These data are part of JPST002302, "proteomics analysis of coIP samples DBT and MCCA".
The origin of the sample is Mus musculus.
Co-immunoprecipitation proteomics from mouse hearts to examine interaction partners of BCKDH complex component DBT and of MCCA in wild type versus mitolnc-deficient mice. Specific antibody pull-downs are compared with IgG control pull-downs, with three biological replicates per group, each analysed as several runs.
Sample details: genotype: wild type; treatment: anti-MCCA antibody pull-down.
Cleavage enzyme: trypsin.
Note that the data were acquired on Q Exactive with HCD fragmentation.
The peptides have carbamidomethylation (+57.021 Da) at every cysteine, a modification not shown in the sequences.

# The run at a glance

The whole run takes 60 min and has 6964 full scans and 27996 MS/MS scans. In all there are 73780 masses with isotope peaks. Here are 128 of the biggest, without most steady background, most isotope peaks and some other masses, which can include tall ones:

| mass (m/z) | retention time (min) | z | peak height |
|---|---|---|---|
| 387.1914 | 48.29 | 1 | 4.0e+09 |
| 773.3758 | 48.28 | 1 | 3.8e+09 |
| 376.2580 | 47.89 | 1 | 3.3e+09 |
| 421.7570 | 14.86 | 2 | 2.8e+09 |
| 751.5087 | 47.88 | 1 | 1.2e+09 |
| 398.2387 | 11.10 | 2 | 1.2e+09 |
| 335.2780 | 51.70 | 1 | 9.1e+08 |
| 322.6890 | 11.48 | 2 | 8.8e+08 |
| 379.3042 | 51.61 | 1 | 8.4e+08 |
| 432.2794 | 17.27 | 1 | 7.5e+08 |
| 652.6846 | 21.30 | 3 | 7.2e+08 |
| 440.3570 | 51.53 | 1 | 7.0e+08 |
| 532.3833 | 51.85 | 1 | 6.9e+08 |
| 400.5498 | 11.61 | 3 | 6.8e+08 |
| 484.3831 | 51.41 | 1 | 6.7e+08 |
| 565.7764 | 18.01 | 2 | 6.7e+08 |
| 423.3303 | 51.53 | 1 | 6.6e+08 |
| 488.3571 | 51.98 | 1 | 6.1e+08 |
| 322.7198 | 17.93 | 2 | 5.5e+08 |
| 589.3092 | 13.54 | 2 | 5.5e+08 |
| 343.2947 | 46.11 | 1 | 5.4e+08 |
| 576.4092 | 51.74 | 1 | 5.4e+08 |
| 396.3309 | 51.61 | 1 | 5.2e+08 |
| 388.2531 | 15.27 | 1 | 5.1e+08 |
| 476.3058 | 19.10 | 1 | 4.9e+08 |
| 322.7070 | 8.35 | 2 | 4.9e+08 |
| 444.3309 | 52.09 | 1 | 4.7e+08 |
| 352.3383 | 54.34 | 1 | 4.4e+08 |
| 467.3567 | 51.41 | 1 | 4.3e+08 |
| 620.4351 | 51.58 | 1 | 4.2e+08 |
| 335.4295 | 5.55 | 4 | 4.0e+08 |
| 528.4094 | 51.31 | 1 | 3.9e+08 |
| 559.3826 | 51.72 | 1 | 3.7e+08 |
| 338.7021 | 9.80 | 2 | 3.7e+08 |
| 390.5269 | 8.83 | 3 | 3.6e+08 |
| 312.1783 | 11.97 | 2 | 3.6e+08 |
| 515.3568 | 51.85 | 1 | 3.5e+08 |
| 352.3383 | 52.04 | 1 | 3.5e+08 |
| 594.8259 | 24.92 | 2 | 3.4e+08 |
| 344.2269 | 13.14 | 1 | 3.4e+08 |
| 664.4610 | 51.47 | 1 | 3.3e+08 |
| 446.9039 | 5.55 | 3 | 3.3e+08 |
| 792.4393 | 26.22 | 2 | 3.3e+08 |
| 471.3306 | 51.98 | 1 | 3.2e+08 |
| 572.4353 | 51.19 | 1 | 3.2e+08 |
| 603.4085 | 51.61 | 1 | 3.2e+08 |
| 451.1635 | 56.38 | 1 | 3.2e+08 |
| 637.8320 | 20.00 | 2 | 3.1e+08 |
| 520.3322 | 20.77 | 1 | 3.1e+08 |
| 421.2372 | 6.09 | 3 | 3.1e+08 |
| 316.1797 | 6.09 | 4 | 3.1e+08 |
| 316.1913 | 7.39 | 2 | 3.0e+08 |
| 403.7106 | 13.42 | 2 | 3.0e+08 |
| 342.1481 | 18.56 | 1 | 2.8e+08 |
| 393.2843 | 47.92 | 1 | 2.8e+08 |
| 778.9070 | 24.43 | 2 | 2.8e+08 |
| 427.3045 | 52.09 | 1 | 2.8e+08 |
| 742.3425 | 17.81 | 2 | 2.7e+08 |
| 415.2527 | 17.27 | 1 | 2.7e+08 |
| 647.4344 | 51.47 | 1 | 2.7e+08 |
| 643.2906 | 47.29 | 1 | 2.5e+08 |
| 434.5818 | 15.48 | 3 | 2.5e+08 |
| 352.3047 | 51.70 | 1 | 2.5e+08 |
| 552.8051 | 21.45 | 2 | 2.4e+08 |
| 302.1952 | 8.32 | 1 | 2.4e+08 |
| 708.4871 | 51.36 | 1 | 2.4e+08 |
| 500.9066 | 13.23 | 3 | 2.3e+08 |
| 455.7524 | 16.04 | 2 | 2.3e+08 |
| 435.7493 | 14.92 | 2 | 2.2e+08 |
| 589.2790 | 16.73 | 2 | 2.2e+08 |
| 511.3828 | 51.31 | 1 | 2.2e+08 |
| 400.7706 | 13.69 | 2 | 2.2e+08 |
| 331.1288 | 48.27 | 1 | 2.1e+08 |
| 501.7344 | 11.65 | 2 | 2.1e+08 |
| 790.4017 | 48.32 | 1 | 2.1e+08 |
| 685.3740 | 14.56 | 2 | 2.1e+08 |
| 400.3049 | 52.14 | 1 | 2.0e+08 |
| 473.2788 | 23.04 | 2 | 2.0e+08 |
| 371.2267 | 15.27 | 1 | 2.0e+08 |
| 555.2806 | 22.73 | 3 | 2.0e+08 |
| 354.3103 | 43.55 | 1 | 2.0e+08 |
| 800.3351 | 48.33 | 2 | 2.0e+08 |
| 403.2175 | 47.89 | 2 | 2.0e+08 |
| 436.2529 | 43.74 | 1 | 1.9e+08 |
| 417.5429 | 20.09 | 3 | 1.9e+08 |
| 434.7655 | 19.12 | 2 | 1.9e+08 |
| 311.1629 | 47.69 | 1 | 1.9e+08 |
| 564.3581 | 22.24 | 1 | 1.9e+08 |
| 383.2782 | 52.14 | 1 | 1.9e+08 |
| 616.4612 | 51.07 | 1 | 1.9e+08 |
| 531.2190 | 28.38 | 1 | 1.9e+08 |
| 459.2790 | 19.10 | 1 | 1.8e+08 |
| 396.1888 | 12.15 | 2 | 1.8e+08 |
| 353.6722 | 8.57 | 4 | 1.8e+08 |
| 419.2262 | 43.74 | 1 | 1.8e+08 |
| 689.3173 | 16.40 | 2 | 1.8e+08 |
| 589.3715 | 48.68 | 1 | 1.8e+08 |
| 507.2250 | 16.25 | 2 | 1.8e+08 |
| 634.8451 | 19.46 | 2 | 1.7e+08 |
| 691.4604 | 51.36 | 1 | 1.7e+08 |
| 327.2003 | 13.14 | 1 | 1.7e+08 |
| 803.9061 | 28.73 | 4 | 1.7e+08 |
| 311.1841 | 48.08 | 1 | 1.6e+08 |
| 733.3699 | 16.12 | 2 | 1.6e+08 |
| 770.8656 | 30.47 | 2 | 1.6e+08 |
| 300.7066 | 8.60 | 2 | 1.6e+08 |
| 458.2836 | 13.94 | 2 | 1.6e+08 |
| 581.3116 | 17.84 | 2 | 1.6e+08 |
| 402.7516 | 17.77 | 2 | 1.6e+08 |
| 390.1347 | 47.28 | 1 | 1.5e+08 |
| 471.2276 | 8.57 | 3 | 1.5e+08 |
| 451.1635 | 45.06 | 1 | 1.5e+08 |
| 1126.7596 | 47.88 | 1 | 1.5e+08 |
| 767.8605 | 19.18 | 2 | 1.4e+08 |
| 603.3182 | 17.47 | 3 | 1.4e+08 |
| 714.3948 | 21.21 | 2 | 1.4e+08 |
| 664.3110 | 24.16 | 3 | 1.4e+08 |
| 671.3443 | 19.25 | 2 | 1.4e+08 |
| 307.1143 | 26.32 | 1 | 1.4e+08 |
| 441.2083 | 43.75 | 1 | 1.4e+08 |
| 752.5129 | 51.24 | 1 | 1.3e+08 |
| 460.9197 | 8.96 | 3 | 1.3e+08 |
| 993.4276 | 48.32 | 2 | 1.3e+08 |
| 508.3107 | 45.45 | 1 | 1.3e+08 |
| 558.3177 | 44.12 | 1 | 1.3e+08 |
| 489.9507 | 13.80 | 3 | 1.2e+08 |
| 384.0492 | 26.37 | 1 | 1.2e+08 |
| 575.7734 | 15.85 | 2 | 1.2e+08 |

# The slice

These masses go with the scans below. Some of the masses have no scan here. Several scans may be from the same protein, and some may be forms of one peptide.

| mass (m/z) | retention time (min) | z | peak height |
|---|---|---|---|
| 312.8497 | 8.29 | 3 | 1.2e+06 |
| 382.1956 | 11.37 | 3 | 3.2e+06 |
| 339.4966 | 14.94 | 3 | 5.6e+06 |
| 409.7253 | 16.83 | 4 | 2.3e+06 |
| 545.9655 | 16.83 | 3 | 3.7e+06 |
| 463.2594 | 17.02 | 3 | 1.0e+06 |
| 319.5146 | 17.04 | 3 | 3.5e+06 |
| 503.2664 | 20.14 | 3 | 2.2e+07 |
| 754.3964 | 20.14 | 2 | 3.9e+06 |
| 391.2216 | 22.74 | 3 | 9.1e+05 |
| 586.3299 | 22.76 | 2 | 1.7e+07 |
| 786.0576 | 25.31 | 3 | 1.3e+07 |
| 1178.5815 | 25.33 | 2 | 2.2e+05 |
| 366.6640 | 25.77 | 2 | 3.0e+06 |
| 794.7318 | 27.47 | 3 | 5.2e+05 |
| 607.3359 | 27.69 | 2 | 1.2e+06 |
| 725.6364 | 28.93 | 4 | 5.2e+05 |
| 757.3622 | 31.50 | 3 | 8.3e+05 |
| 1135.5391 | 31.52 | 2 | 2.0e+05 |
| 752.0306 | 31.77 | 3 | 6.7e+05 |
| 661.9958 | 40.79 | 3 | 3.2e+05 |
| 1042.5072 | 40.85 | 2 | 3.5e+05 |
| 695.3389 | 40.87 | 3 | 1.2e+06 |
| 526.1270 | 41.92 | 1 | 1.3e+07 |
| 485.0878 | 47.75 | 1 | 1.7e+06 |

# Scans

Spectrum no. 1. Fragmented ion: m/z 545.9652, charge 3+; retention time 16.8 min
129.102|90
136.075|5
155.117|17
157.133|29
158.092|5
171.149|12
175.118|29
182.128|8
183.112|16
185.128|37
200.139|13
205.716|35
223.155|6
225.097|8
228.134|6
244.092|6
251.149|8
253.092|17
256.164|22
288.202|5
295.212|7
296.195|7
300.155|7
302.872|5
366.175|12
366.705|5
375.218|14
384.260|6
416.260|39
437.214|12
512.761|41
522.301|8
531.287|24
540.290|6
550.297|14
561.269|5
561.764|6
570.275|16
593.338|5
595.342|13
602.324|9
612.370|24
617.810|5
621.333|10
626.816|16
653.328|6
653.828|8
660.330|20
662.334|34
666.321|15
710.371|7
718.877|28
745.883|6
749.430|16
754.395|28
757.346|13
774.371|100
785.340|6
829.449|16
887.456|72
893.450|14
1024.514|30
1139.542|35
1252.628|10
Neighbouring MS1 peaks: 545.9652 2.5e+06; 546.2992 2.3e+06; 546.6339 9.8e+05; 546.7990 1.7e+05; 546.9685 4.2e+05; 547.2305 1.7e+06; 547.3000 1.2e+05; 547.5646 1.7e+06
Rank 1: KALAIDHLNEDQLR (confidence 0.99)
Source protein: Troponin T, cardiac muscle (Tnnt2, P50752)
Ions assigned: y1 +R 175.118, y2 +L 288.202, y3 +Q 416.260, y4 +D 531.287, y5 +E 660.330, y6 +N 774.371, y7 +L 887.456, y8 +H 1024.514, y8^2 512.761, y9 +D 1139.542, y9^2 570.275, y10 +I 1252.628, y10^2 626.816, y11^2 +A 662.334, y12^2 +L 718.877, y13^2 +A 754.395, b2 +KA 200.139, b4 +LA 384.260, b6 +ID 612.370, b7 +H 749.430, b7^2 375.218, y1-NH3 158.092, y6-NH3 757.346, y9-H2O^2 561.269, y9-NH3^2 561.764, y10-H2O^2 617.810, y11-H2O^2 653.328, y11-NH3^2 653.828, y13-NH3^2 745.883, b2-H2O 182.128, b2-NH3 183.112, b3-H2O 295.212, b3-NH3 296.195, b6-NH3 595.342, b7-NH3^2 366.705, precursor-NH3^3 540.290, AL-CO internal 157.133, AL internal 185.128, HL-CO internal 223.155, DH-CO internal 225.097, LN internal 228.134, NE internal 244.092, HL internal 251.149, DH internal 253.092, ALA internal 256.164, AID internal 300.155, IDH internal 366.175, AIDH internal 437.214

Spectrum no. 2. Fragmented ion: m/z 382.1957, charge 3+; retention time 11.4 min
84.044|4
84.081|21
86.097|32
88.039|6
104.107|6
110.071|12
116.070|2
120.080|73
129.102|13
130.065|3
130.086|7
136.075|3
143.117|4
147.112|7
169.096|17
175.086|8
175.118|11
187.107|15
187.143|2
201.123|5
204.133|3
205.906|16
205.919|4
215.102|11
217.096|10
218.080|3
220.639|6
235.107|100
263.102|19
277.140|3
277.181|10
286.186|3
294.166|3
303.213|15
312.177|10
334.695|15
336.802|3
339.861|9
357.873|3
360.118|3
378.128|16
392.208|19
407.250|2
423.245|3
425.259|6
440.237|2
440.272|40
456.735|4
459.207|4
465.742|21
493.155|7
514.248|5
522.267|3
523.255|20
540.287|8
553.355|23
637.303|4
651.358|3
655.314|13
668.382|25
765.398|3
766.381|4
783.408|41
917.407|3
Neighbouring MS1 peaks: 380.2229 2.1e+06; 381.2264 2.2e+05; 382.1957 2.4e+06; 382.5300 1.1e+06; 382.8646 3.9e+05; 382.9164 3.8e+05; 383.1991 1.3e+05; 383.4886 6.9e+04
Rank 1: VDFDDIHRK (confidence 0.99)
Source protein: Troponin T, cardiac muscle (Tnnt2, P50752) (or a close relative)
Ions assigned: y1 +K 147.112, y2 +R 303.213, y3 +H 440.272, y3^2 220.639, y4 +I 553.355, y4^2 277.181, y5 +D 668.382, y5^2 334.695, y6 +D 783.408, y6^2 392.208, y7^2 +F 465.742, y8^2 +D 523.255, b2 +VD 215.102, y1-H2O 129.102, y1-NH3 130.086, y2-NH3 286.186, y3-NH3 423.245, y5-NH3 651.358, y6-H2O 765.398, y6-NH3 766.381, y7-H2O^2 456.735, y8-H2O^2 514.248, a2 187.107, DF-CO internal 235.107, DF internal 263.102, HR internal 294.166, DFD internal 378.128, IHR internal 407.250, DFDD internal 493.155, imm. K-NH3 84.081, imm. L/I 86.097, imm. D 88.039, imm. H 110.071, imm. F 120.080

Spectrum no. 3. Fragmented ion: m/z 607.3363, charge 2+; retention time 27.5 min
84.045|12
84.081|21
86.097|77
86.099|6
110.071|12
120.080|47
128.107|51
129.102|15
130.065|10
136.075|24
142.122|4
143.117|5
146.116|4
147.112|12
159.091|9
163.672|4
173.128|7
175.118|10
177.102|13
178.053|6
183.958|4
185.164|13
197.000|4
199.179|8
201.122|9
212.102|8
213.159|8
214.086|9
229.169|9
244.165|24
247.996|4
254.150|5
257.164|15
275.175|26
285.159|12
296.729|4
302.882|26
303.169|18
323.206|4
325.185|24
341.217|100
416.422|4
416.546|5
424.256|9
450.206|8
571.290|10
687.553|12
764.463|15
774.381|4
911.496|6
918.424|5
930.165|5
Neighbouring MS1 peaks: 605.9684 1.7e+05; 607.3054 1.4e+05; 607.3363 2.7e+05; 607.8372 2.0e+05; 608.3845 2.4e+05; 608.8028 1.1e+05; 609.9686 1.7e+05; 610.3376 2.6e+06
Rank 1: (ac)-LFM(ox)PNLVPPK (confidence 0.80)
Source protein: Troponin T, cardiac muscle (Tnnt2, P50752), if the peptide is right
Ions assigned: y1 +K 147.112, y2 +P 244.165, y3 +P 341.217, y7 764.463, y8 +M(ox) 911.496, b2 +(ac)-LF 303.169, b3 +M(ox) 450.206, b6 +PNL 774.381, y1-H2O 129.102, y3-H2O 323.206, b2-H2O 285.159, a1 128.107, a2 275.175, LV-CO internal 185.164, PN internal 212.102, LV internal 213.159, PNL internal 325.185, PNLV internal 424.256, imm. K-NH3 84.081, imm. L/I 86.097, imm. F 120.080

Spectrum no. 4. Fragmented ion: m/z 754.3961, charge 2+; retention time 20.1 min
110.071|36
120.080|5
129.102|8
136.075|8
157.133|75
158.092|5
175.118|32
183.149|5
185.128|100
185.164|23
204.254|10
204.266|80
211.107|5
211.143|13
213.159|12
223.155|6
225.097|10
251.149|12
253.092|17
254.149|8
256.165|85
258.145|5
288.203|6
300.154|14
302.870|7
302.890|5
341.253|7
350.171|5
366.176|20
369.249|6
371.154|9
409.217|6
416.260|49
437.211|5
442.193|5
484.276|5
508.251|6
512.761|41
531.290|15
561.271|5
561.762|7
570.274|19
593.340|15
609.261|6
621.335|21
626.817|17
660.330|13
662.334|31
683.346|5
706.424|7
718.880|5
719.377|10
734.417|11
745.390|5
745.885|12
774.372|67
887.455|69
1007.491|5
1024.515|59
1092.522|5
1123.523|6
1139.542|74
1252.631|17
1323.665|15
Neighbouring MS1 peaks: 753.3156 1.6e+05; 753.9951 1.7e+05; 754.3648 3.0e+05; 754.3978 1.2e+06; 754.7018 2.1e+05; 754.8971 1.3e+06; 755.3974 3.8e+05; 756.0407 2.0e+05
Relative to scan 1, this peptide measures about 128.10 Da lighter. Recurring here: that scan's y8, y8^2, y9, y9^2, y10, y10^2, y11^2 and y12^2. Shifted by that mass: scan 1's b4 to 256.165 (b3 here), b6 to 484.276 (b5 here), b7 to 621.335 (b6 here).
Rank 1: ALAIDHLNEDQLR (confidence 0.99)
Source protein: Troponin T, cardiac muscle (Tnnt2, P50752)
Ions assigned: y1 +R 175.118, y2 +L 288.203, y3 +Q 416.260, y4 +D 531.290, y5 +E 660.330, y6 +N 774.372, y7 +L 887.455, y8 +H 1024.515, y8^2 512.761, y9 +D 1139.542, y9^2 570.274, y10 +I 1252.631, y10^2 626.817, y11 +A 1323.665, y11^2 662.334, y12^2 +L 718.880, b2 +AL 185.128, b3 +A 256.165, b4 +I 369.249, b5 +D 484.276, b6 +H 621.335, b7 +L 734.417, b10 +NED 1092.522, y1-NH3 158.092, y8-NH3 1007.491, y9-H2O^2 561.271, y9-NH3^2 561.762, a2 157.133, a4 341.253, a6 593.340, a7 706.424, precursor-H2O^2 745.390, precursor-NH3^2 745.885, HL-CO internal 223.155, DH-CO internal 225.097, HL internal 251.149, DH internal 253.092, AID internal 300.154, IDH internal 366.176, AIDH internal 437.211, imm. H 110.071

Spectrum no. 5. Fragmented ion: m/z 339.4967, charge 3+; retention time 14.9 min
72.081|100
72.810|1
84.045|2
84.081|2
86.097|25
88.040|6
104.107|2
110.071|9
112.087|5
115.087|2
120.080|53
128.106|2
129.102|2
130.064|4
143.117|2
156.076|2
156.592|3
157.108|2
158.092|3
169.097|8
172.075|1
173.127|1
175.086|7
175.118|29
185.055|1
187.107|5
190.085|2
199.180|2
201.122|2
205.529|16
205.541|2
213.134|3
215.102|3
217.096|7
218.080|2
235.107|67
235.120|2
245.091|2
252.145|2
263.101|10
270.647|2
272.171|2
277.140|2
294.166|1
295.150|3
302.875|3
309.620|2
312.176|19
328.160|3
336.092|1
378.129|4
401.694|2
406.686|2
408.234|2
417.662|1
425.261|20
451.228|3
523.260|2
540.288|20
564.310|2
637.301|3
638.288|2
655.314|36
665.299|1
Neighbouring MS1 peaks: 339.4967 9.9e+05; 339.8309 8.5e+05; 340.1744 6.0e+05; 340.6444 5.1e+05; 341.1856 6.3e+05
Compared with scan 2, the neutral mass is about 128.10 Da lighter. The peaks in common include scan 2's b2. Shifted by that mass, divided by the ion's charge: that scan's y2 to 175.118 (y1 here), y3 to 312.176 (y2 here), y3^2 to 156.592 (y2^2 here), y4 to 425.261 (y3 here), y4^2 to 213.134 (y3^2 here).
Rank 1: VDFDDIHR (confidence 0.99)
Source protein: Troponin T, cardiac muscle (Tnnt2, P50752) (or a close relative)
Ions assigned: y1 +R 175.118, y2 +H 312.176, y2^2 156.592, y3 +I 425.261, y3^2 213.134, y4 +D 540.288, y4^2 270.647, y5 +D 655.314, y5^2 328.160, y6^2 +F 401.694, b2 +VD 215.102, y1-H2O 157.108, y1-NH3 158.092, y2-H2O 294.166, y2-NH3 295.150, y3-NH3 408.234, y4-NH3 523.260, y5-H2O 637.301, y5-NH3 638.288, a2 187.107, DF-CO internal 235.107, DF internal 263.101, DFD internal 378.129, imm. V 72.081, imm. L/I 86.097, imm. D 88.040, imm. H 110.071, imm. R-NH3 112.087, imm. F 120.080

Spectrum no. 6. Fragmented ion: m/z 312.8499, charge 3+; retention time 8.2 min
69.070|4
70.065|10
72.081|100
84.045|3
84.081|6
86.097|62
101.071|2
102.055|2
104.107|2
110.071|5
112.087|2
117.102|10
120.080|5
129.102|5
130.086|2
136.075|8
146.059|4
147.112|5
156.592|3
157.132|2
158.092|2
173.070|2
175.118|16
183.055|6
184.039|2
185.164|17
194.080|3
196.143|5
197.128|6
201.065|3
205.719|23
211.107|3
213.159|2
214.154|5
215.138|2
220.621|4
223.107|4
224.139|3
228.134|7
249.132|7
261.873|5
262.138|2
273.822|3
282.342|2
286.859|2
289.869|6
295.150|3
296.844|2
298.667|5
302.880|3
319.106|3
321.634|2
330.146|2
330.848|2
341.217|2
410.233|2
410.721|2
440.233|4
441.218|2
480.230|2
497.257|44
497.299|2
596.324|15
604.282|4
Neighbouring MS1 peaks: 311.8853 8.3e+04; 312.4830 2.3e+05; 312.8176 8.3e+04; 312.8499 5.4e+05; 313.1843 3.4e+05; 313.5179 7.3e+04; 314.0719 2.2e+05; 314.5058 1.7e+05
Rank 1: VQLVGGAHR (confidence 0.99)
Source protein: CD5 antigen-like (Cd5l, Q9QWK4)
Ions assigned: y1 +R 175.118, y2^2 +H 156.592, y4 +GA 440.233, y4^2 220.621, y5 +G 497.257, y5^2 249.132, y6 +V 596.324, y6^2 298.667, b2 +VQ 228.134, b3 +L 341.217, y1-NH3 158.092, y2-NH3 295.150, y5-NH3 480.230, y8-NH3^2 410.721, b2-NH3 211.107, LV-CO internal 185.164, LV internal 213.159, imm. V 72.081, imm. Q-NH3 84.045, imm. L/I 86.097, imm. Q 101.071, imm. H 110.071, imm. R-NH3 112.087

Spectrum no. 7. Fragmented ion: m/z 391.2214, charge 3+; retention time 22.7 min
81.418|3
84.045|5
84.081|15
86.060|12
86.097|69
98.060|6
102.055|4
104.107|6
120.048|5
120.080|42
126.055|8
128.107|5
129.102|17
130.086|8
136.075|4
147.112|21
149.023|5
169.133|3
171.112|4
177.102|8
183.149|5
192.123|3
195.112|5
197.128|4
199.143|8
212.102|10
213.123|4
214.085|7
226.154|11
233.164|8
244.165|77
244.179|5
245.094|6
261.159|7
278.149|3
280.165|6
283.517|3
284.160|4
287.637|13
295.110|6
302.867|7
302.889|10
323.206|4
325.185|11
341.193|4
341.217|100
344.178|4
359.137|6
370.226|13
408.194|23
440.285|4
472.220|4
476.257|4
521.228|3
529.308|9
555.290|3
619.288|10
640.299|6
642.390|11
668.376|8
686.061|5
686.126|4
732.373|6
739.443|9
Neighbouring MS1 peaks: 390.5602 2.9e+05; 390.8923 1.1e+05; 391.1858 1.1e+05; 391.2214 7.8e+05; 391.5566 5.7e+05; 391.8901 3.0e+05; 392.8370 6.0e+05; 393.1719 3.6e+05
Rank 1: LFM(ox)PNLVPPK (confidence 0.99)
Source protein: Troponin T, cardiac muscle (Tnnt2, P50752)
Ions assigned: y1 +K 147.112, y2 +P 244.165, y3 +P 341.217, y3^2 171.112, y4 +V 440.285, b2 +LF 261.159, b3 +M(ox) 408.194, b5 +PN 619.288, b6 +L 732.373, y1-H2O 129.102, y1-NH3 130.086, y2-H2O 226.154, y3-H2O 323.206, b5-CH4SO 555.290, b6-CH4SO 668.376, a2 233.164, VP-CO internal 169.133, PP internal 195.112, VP internal 197.128, PN internal 212.102, M(ox)P internal 245.094, FM(ox) internal 295.110, PNL internal 325.185, M(ox)PN internal 359.137, M(ox)PNL internal 472.220, imm. K-NH3 84.081, imm. L/I 86.097, imm. F 120.080

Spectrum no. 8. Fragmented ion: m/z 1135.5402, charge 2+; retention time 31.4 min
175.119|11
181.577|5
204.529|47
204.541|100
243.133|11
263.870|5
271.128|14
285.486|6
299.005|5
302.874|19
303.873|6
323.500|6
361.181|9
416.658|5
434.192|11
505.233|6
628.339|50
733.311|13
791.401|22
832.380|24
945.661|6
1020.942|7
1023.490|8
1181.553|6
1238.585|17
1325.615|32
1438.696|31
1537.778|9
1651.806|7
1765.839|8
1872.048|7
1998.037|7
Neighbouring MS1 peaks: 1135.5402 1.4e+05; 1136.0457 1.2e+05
Rank 1: (ac)-DLYANNVLSGGTTMYPGIADR (confidence 0.85)
Source protein: Actin, aortic smooth muscle (Acta2, P62737) (or a close relative)
Ions assigned: y1 +R 175.119, y3 +AD 361.181, y6 +PGI 628.339, y7 +Y 791.401, y9 +TM 1023.490, y11 +GT 1181.553, y12 +G 1238.585, y13 +S 1325.615, y14 +L 1438.696, y15 +V 1537.778, y16 +N 1651.806, y17 +N 1765.839, b2 +(ac)-DL 271.128, b3 +Y 434.192, b4 +A 505.233, b6 +NN 733.311, b7 +V 832.380, a2 243.133

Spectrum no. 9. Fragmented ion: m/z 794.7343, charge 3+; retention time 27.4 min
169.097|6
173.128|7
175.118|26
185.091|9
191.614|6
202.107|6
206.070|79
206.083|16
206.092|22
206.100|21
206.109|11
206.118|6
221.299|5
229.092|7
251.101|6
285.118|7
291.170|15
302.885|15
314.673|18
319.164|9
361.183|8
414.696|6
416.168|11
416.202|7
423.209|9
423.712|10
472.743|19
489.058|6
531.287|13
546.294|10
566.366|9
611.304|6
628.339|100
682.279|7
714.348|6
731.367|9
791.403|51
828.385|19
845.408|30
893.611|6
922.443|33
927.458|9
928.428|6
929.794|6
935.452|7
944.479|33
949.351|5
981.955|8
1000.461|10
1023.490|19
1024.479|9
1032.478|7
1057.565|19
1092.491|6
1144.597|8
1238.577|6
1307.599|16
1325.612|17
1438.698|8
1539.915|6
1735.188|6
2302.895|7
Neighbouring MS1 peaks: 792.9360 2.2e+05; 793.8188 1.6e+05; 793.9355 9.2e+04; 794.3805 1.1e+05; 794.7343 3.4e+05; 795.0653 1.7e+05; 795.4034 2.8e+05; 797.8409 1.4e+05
Compared with scan 8, this peptide measures about 112.12 Da heavier. Shared peaks include scan 8's y1, y3, y6, y7, y9, y12, y13 and y14. Shifted by that mass: scan 8's b3 to 546.294 (b4 here), b6 to 845.408 (b7 here), b7 to 944.479 (b8 here).
Rank 1: (+26)-KDLYANNVLSGGTTMYPGIADR (confidence 0.80)
Source protein: Actin, aortic smooth muscle (Acta2, P62737) (or a close relative), if the peptide is right
Ions assigned: y1 +R 175.118, y3 +AD 361.183, y5 +GI 531.287, y6 +P 628.339, y6^2 314.673, y7 +Y 791.403, y8 +M 922.443, y9 +T 1023.490, y12 +GGT 1238.577, y13 +S 1325.612, y14 +L 1438.698, b4 546.294, b6 +AN 731.367, b7 +N 845.408, b7^2 423.209, b8 +V 944.479, b8^2 472.743, b9 +L 1057.565, b10 +S 1144.597, y13-H2O 1307.599, b6-NH3 714.348, b7-NH3 828.385, b7-NH3^2 414.696, b8-NH3 927.458, NN internal 229.092

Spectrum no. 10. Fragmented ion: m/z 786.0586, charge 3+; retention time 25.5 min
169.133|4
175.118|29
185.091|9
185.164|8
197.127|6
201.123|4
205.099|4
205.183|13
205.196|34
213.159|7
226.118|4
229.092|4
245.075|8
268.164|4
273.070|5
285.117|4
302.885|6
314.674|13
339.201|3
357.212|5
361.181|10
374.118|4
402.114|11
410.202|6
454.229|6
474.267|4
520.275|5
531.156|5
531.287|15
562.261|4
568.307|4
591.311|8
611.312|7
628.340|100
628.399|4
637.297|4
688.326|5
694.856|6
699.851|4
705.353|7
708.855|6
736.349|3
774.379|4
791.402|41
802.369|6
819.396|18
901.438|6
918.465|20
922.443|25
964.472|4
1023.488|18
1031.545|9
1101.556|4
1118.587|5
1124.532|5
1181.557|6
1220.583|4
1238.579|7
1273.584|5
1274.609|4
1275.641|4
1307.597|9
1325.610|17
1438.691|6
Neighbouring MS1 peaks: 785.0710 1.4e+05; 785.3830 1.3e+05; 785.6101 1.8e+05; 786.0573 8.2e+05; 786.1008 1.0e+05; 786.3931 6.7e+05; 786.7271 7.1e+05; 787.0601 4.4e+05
Relative to scan 8, the neutral mass is about 86.09 Da heavier. Recurring here: that scan's y3, y6, y7, y9, y11, y12, y13 and y14. Moved by the same mass: that scan's b2 to 357.212 (b3 here), b3 to 520.275 (b4 here), b4 to 591.311 (b5 here), b6 to 819.396 (b7 here), b7 to 918.465 (b8 here).
Rank 1: KDLYANNVLSGGTTMYPGIADR (confidence 0.99)
Source protein: Actin, aortic smooth muscle (Acta2, P62737) (or a close relative)
Ions assigned: y1 +R 175.118, y3 +AD 361.181, y4 +I 474.267, y5 +G 531.287, y6 +P 628.340, y6^2 314.674, y7 +Y 791.402, y8 +M 922.443, y9 +T 1023.488, y10 +T 1124.532, y11 +G 1181.557, y12 +G 1238.579, y13 +S 1325.610, y14 +L 1438.691, b3 +KDL 357.212, b4 +Y 520.275, b5 +A 591.311, b6 +N 705.353, b7 +N 819.396, b7^2 410.202, b8 +V 918.465, b9 +L 1031.545, b10 +S 1118.587, y6-NH3 611.312, y7-NH3 774.379, y13-H2O 1307.597, b2-H2O 226.118, b3-H2O 339.201, b6-NH3 688.326, b7-NH3 802.369, b8-NH3 901.438, b10-NH3 1101.556, b14-H2O^2 708.855, VL-CO internal 185.164, LS internal 201.123, VL internal 213.159, NN internal 229.092, PGI internal 268.164, PGIAD internal 454.229

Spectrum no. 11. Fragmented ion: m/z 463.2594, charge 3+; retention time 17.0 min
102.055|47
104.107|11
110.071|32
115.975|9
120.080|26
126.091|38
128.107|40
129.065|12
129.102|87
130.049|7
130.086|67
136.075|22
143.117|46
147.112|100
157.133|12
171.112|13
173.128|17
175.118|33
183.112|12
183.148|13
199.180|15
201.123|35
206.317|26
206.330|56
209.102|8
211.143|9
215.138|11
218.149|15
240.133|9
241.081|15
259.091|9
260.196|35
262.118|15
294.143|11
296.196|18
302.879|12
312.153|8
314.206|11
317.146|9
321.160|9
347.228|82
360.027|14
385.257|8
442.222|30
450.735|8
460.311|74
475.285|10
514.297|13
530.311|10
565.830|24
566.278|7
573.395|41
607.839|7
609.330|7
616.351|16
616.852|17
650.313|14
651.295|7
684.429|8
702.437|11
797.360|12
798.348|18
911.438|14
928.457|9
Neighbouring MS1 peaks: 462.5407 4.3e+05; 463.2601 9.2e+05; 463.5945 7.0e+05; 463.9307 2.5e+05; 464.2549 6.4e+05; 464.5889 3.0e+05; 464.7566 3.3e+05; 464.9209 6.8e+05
Rank 1: (ac)-KKEEEELISLK (confidence 0.90)
Source protein: Troponin T, cardiac muscle (Tnnt2, P50752)
Ions assigned: y1 +K 147.112, y2 +L 260.196, y3 +S 347.228, y4 +I 460.311, y5 +L 573.395, y6 +E 702.437, y10^2 609.330, b1 +(ac)-K 171.112, b7 928.457, y1-H2O 129.102, y1-NH3 130.086, y6-H2O 684.429, b6-H2O 797.360, b6-NH3 798.348, b7-NH3 911.438, a1 143.117, LIS-H2O internal 296.196, LIS internal 314.206, imm. E 102.055

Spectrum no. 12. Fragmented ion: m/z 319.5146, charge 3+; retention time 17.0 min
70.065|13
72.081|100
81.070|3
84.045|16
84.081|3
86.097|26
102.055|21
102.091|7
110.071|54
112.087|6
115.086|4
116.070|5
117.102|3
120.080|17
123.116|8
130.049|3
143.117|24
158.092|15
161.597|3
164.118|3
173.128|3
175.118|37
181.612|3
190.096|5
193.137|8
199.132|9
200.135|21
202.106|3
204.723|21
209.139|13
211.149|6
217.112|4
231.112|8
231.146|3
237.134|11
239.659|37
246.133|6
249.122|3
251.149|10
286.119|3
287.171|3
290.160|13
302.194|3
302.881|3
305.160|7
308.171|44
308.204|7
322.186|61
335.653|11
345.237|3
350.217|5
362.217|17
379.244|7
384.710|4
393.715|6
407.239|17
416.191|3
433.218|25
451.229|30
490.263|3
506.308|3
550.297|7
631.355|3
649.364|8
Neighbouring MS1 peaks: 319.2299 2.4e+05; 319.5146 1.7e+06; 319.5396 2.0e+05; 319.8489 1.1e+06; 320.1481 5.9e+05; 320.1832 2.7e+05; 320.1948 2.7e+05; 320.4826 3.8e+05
Rank 1: GLHVVEFR (confidence 0.99)
Source protein: Small ribosomal subunit protein uS5m (Mrps5, Q99N87)
Ions assigned: y1 +R 175.118, y2 +F 322.186, y2^2 161.597, y3 +E 451.229, y4 +V 550.297, y5 +V 649.364, y6^2 +H 393.715, b3 +GLH 308.171, b4 +V 407.239, b5 +V 506.308, y1-NH3 158.092, y2-NH3 305.160, y3-H2O 433.218, y3-H2O^2 217.112, y5-H2O 631.355, y6-H2O^2 384.710, b3-H2O 290.160, a2 143.117, a4 379.244, HV-CO internal 209.139, HV internal 237.134, LH internal 251.149, LHV internal 350.217, imm. V 72.081, imm. E-H2O 84.045, imm. L/I 86.097, imm. E 102.055, imm. H 110.071, imm. R-NH3 112.087, imm. F 120.080

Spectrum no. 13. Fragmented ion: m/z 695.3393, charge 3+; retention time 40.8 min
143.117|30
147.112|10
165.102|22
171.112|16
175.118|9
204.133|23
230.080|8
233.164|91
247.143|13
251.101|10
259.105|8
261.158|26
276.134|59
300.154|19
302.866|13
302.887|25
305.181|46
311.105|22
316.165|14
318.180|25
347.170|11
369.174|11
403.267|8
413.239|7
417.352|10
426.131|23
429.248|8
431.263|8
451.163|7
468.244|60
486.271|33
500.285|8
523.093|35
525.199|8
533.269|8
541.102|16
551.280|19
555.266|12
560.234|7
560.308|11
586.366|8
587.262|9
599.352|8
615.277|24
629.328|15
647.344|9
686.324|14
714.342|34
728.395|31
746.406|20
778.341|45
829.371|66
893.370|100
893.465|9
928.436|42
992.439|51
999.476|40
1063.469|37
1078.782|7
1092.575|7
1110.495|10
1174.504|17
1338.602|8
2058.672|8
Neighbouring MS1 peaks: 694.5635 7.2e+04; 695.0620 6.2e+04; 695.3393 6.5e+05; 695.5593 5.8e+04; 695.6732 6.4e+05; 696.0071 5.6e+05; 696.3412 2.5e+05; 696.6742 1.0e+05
Rank 1: FIGLESVFQAVDYM(ox)YTGK (confidence 0.99)
Source protein: Prostaglandin reductase-3 (Ptgr3, Q8BGC4)
Ions assigned: y1 +K 147.112, y2 +G 204.133, y3 +T 305.181, y4 +Y 468.244, y5 +M(ox) 615.277, y6 +Y 778.341, y7 +D 893.370, y8 +V 992.439, y9 +A 1063.469, y11 +FQ 1338.602, b2 +FI 261.158, b3 +G 318.180, b4 +L 431.263, b5 +E 560.308, b6 +S 647.344, b7 +V 746.406, b8 +F 893.465, b10 +QA 1092.575, y5-CH4SO 551.280, y6-CH4SO 714.342, y7-CH4SO 829.371, y8-CH4SO 928.436, y9-CH4SO 999.476, y10-NH3 1174.504, y10-H2O^2 587.262, b6-H2O 629.328, b7-H2O 728.395, a2 233.164, a4 403.267, IG-CO internal 143.117, IG internal 171.112, VF internal 247.143, FQ internal 276.134, GLE internal 300.154, YM(ox) internal 311.105, FQA internal 347.170, IGLE internal 413.239, DYM(ox) internal 426.131, VDYM(ox) internal 525.199

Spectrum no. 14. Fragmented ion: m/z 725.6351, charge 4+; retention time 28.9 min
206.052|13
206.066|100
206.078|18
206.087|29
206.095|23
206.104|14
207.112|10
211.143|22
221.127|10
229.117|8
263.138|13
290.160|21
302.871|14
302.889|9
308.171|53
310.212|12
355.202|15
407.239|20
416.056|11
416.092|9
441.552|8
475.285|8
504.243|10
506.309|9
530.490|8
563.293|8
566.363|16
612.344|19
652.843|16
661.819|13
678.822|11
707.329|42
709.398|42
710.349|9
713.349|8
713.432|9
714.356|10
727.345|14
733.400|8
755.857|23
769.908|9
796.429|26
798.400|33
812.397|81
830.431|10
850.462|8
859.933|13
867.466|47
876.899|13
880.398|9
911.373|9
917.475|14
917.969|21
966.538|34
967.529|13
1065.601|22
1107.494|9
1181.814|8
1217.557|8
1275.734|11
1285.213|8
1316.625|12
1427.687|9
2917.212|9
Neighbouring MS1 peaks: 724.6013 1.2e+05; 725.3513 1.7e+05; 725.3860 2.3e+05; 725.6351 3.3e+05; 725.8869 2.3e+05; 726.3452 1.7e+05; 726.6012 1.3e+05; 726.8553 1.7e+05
Rank 1: GLHVVEFREECGPLPIVVASPHGALSK selected as M+1 (confidence 0.99)
Source protein: Small ribosomal subunit protein uS5m (Mrps5, Q99N87)
Ions assigned: y5 475.285, y6 +H 612.344, y7 +P 709.398, y7^2 355.202, y8 +S 796.429, y9 +A 867.466, y10 +V 966.538, y11 +V 1065.601, y13 +PI 1275.734, b3 +GLH 308.171, b4 +V 407.239, b5 +V 506.309, b11^2 678.822, b12^2 +G 707.329, b13^2 +P 755.857, b13^3 504.243, b14^2 +L 812.397, b16^2 +PI 917.475, b3-H2O 290.160, PL internal 211.143, VE internal 229.117, PIV internal 310.212, PHGALS internal 563.293, b16^2 M+1 917.969

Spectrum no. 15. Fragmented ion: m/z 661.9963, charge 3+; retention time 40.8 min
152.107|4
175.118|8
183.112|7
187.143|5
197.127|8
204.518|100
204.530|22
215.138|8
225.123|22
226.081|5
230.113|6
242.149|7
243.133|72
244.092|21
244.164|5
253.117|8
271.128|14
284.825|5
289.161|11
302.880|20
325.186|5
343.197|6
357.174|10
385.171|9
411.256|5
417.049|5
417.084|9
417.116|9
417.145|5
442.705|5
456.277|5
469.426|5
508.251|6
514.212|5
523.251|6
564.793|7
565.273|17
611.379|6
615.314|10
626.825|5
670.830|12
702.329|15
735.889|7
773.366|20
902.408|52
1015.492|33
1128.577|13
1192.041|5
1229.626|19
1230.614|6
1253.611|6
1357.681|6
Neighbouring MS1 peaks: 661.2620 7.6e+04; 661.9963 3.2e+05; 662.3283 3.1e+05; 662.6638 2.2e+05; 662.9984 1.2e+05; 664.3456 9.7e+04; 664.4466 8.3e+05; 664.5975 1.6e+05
Rank 1: (ac)-DLNELQTLIEAHFENR (confidence 0.80)
Source protein: Troponin T, cardiac muscle (Tnnt2, P50752), if the peptide is right
Ions assigned: y1 +R 175.118, y2 +N 289.161, y4 +FE 565.273, y5 +H 702.329, y6 +A 773.366, y7 +E 902.408, y8 +I 1015.492, y8^2 508.251, y9 +L 1128.577, y9^2 564.793, y10 +T 1229.626, y10^2 615.314, y11 +Q 1357.681, y12^2 +L 735.889, b2 +(ac)-DL 271.128, b3 +N 385.171, b4 +E 514.212, y7-H2O^2 442.705, y11-NH3^2 670.830, b2-H2O 253.117, a2 243.133, a3 357.174, TL-CO internal 187.143, TL-H2O internal 197.127, TL internal 215.138, NE-H2O internal 226.081, QT internal 230.113, LQ internal 242.149, NE internal 244.092, LQT-H2O internal 325.186, LQT internal 343.197, LQTL internal 456.277

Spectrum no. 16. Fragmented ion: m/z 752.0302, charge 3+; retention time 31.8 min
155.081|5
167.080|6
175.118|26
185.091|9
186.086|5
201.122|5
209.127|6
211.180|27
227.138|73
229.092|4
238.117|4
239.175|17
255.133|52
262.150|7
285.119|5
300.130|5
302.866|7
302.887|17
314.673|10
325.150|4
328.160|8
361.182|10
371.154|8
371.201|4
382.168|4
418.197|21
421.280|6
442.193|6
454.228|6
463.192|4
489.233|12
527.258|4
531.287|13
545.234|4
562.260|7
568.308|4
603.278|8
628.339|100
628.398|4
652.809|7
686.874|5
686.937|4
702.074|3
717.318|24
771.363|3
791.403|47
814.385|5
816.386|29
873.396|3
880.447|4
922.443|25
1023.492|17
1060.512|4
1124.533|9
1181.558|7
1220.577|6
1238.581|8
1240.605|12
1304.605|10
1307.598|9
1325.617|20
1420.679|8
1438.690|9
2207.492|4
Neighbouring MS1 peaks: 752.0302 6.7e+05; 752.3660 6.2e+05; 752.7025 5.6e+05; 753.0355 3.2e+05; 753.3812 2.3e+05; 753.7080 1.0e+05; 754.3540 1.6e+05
Against scan 8, the neutral mass is about 16.00 Da lighter. Recurring here: scan 8's y3, y6, y7, y9, y11, y12, y13 and y14. Moved by the same mass: scan 8's b2 to 255.133, b3 to 418.197, b4 to 489.233, b6 to 717.318, b7 to 816.386.
Rank 1: (+26)-DLYANNVLSGGTTMYPGIADR (confidence 0.90)
Source protein: Actin, aortic smooth muscle (Acta2, P62737) (or a close relative)
Ions assigned: y1 +R 175.118, y3 +AD 361.182, y5 +GI 531.287, y6 +P 628.339, y6^2 314.673, y7 +Y 791.403, y8 +M 922.443, y9 +T 1023.492, y10 +T 1124.533, y11 +G 1181.558, y12 +G 1238.581, y13 +S 1325.617, y14 +L 1438.690, b2 +(+26)-DL 255.133, b3 +Y 418.197, b4 +A 489.233, b5 +N 603.278, b6 +N 717.318, b7 +V 816.386, y12-H2O 1220.577, y13-H2O 1307.598, y14-H2O 1420.679, a2 227.138, PG internal 155.081, AN internal 186.086, LS internal 201.122, NN internal 229.092, ANN internal 300.130, NNV internal 328.160, PGIAD internal 454.228, YANN internal 463.192

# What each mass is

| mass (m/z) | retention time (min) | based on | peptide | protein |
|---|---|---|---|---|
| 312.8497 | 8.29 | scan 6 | VQLVGGAHR | Cd5l |
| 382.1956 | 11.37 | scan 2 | VDFDDIHRK | Tnnt2 (or a close relative) |
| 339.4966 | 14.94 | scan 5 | VDFDDIHR | Tnnt2 (or a close relative) |
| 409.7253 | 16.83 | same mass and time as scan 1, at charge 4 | KALAIDHLNEDQLR | Tnnt2 |
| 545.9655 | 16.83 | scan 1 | KALAIDHLNEDQLR | Tnnt2 |
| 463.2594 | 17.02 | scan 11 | (ac)-KKEEEELISLK | Tnnt2 |
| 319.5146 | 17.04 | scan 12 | GLHVVEFR | Mrps5 |
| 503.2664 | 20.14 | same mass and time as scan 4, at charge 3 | ALAIDHLNEDQLR | Tnnt2 |
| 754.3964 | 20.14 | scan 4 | ALAIDHLNEDQLR | Tnnt2 |
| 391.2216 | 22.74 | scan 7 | LFM(ox)PNLVPPK | Tnnt2 |
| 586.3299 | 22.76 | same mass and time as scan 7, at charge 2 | LFM(ox)PNLVPPK | Tnnt2 |
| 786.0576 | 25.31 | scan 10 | KDLYANNVLSGGTTMYPGIADR | Acta2 (or a close relative) |
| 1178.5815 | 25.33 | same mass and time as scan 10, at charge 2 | KDLYANNVLSGGTTMYPGIADR | Acta2 (or a close relative) |
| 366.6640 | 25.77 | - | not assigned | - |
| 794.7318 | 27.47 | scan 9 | (+26)-KDLYANNVLSGGTTMYPGIADR (uncertain) | Acta2 (or a close relative), if the peptide is right |
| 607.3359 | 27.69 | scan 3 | (ac)-LFM(ox)PNLVPPK (uncertain) | Tnnt2, if the peptide is right |
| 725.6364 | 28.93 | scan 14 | GLHVVEFREECGPLPIVVASPHGALSK selected as M+1 | Mrps5 |
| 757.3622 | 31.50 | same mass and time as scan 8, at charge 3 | (ac)-DLYANNVLSGGTTMYPGIADR | Acta2 (or a close relative) |
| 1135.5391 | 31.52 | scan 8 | (ac)-DLYANNVLSGGTTMYPGIADR | Acta2 (or a close relative) |
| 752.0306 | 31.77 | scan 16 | (+26)-DLYANNVLSGGTTMYPGIADR | Acta2 (or a close relative) |
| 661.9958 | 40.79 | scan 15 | (ac)-DLNELQTLIEAHFENR (uncertain) | Tnnt2, if the peptide is right |
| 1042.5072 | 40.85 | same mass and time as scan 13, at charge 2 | FIGLESVFQAVDYM(ox)YTGK | Ptgr3 |
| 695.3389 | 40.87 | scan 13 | FIGLESVFQAVDYM(ox)YTGK | Ptgr3 |
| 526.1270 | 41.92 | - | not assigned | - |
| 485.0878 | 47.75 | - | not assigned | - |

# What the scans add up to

- Scans 1, 2, 4, 5, 7 and 11: 6 peptides of Troponin T, cardiac muscle (Tnnt2, P50752). These scans cover residues 82-91, 98-106, 127-137 and 230-243 of its 301 residues. 2 of the peptides could also come from a close relative. Scans 3 and 15 may belong here too.
- Scans 8, 10 and 16: 2 peptides of Actin, aortic smooth muscle (Acta2, P62737). These scans cover residues 293-314 of its 377 residues. Each could also come from a close relative. Scan 9 may belong here too.
- Scans 12 and 14: 2 peptides of Small ribosomal subunit protein uS5m (Mrps5, Q99N87). These scans cover residues 369-395 of its 432 residues.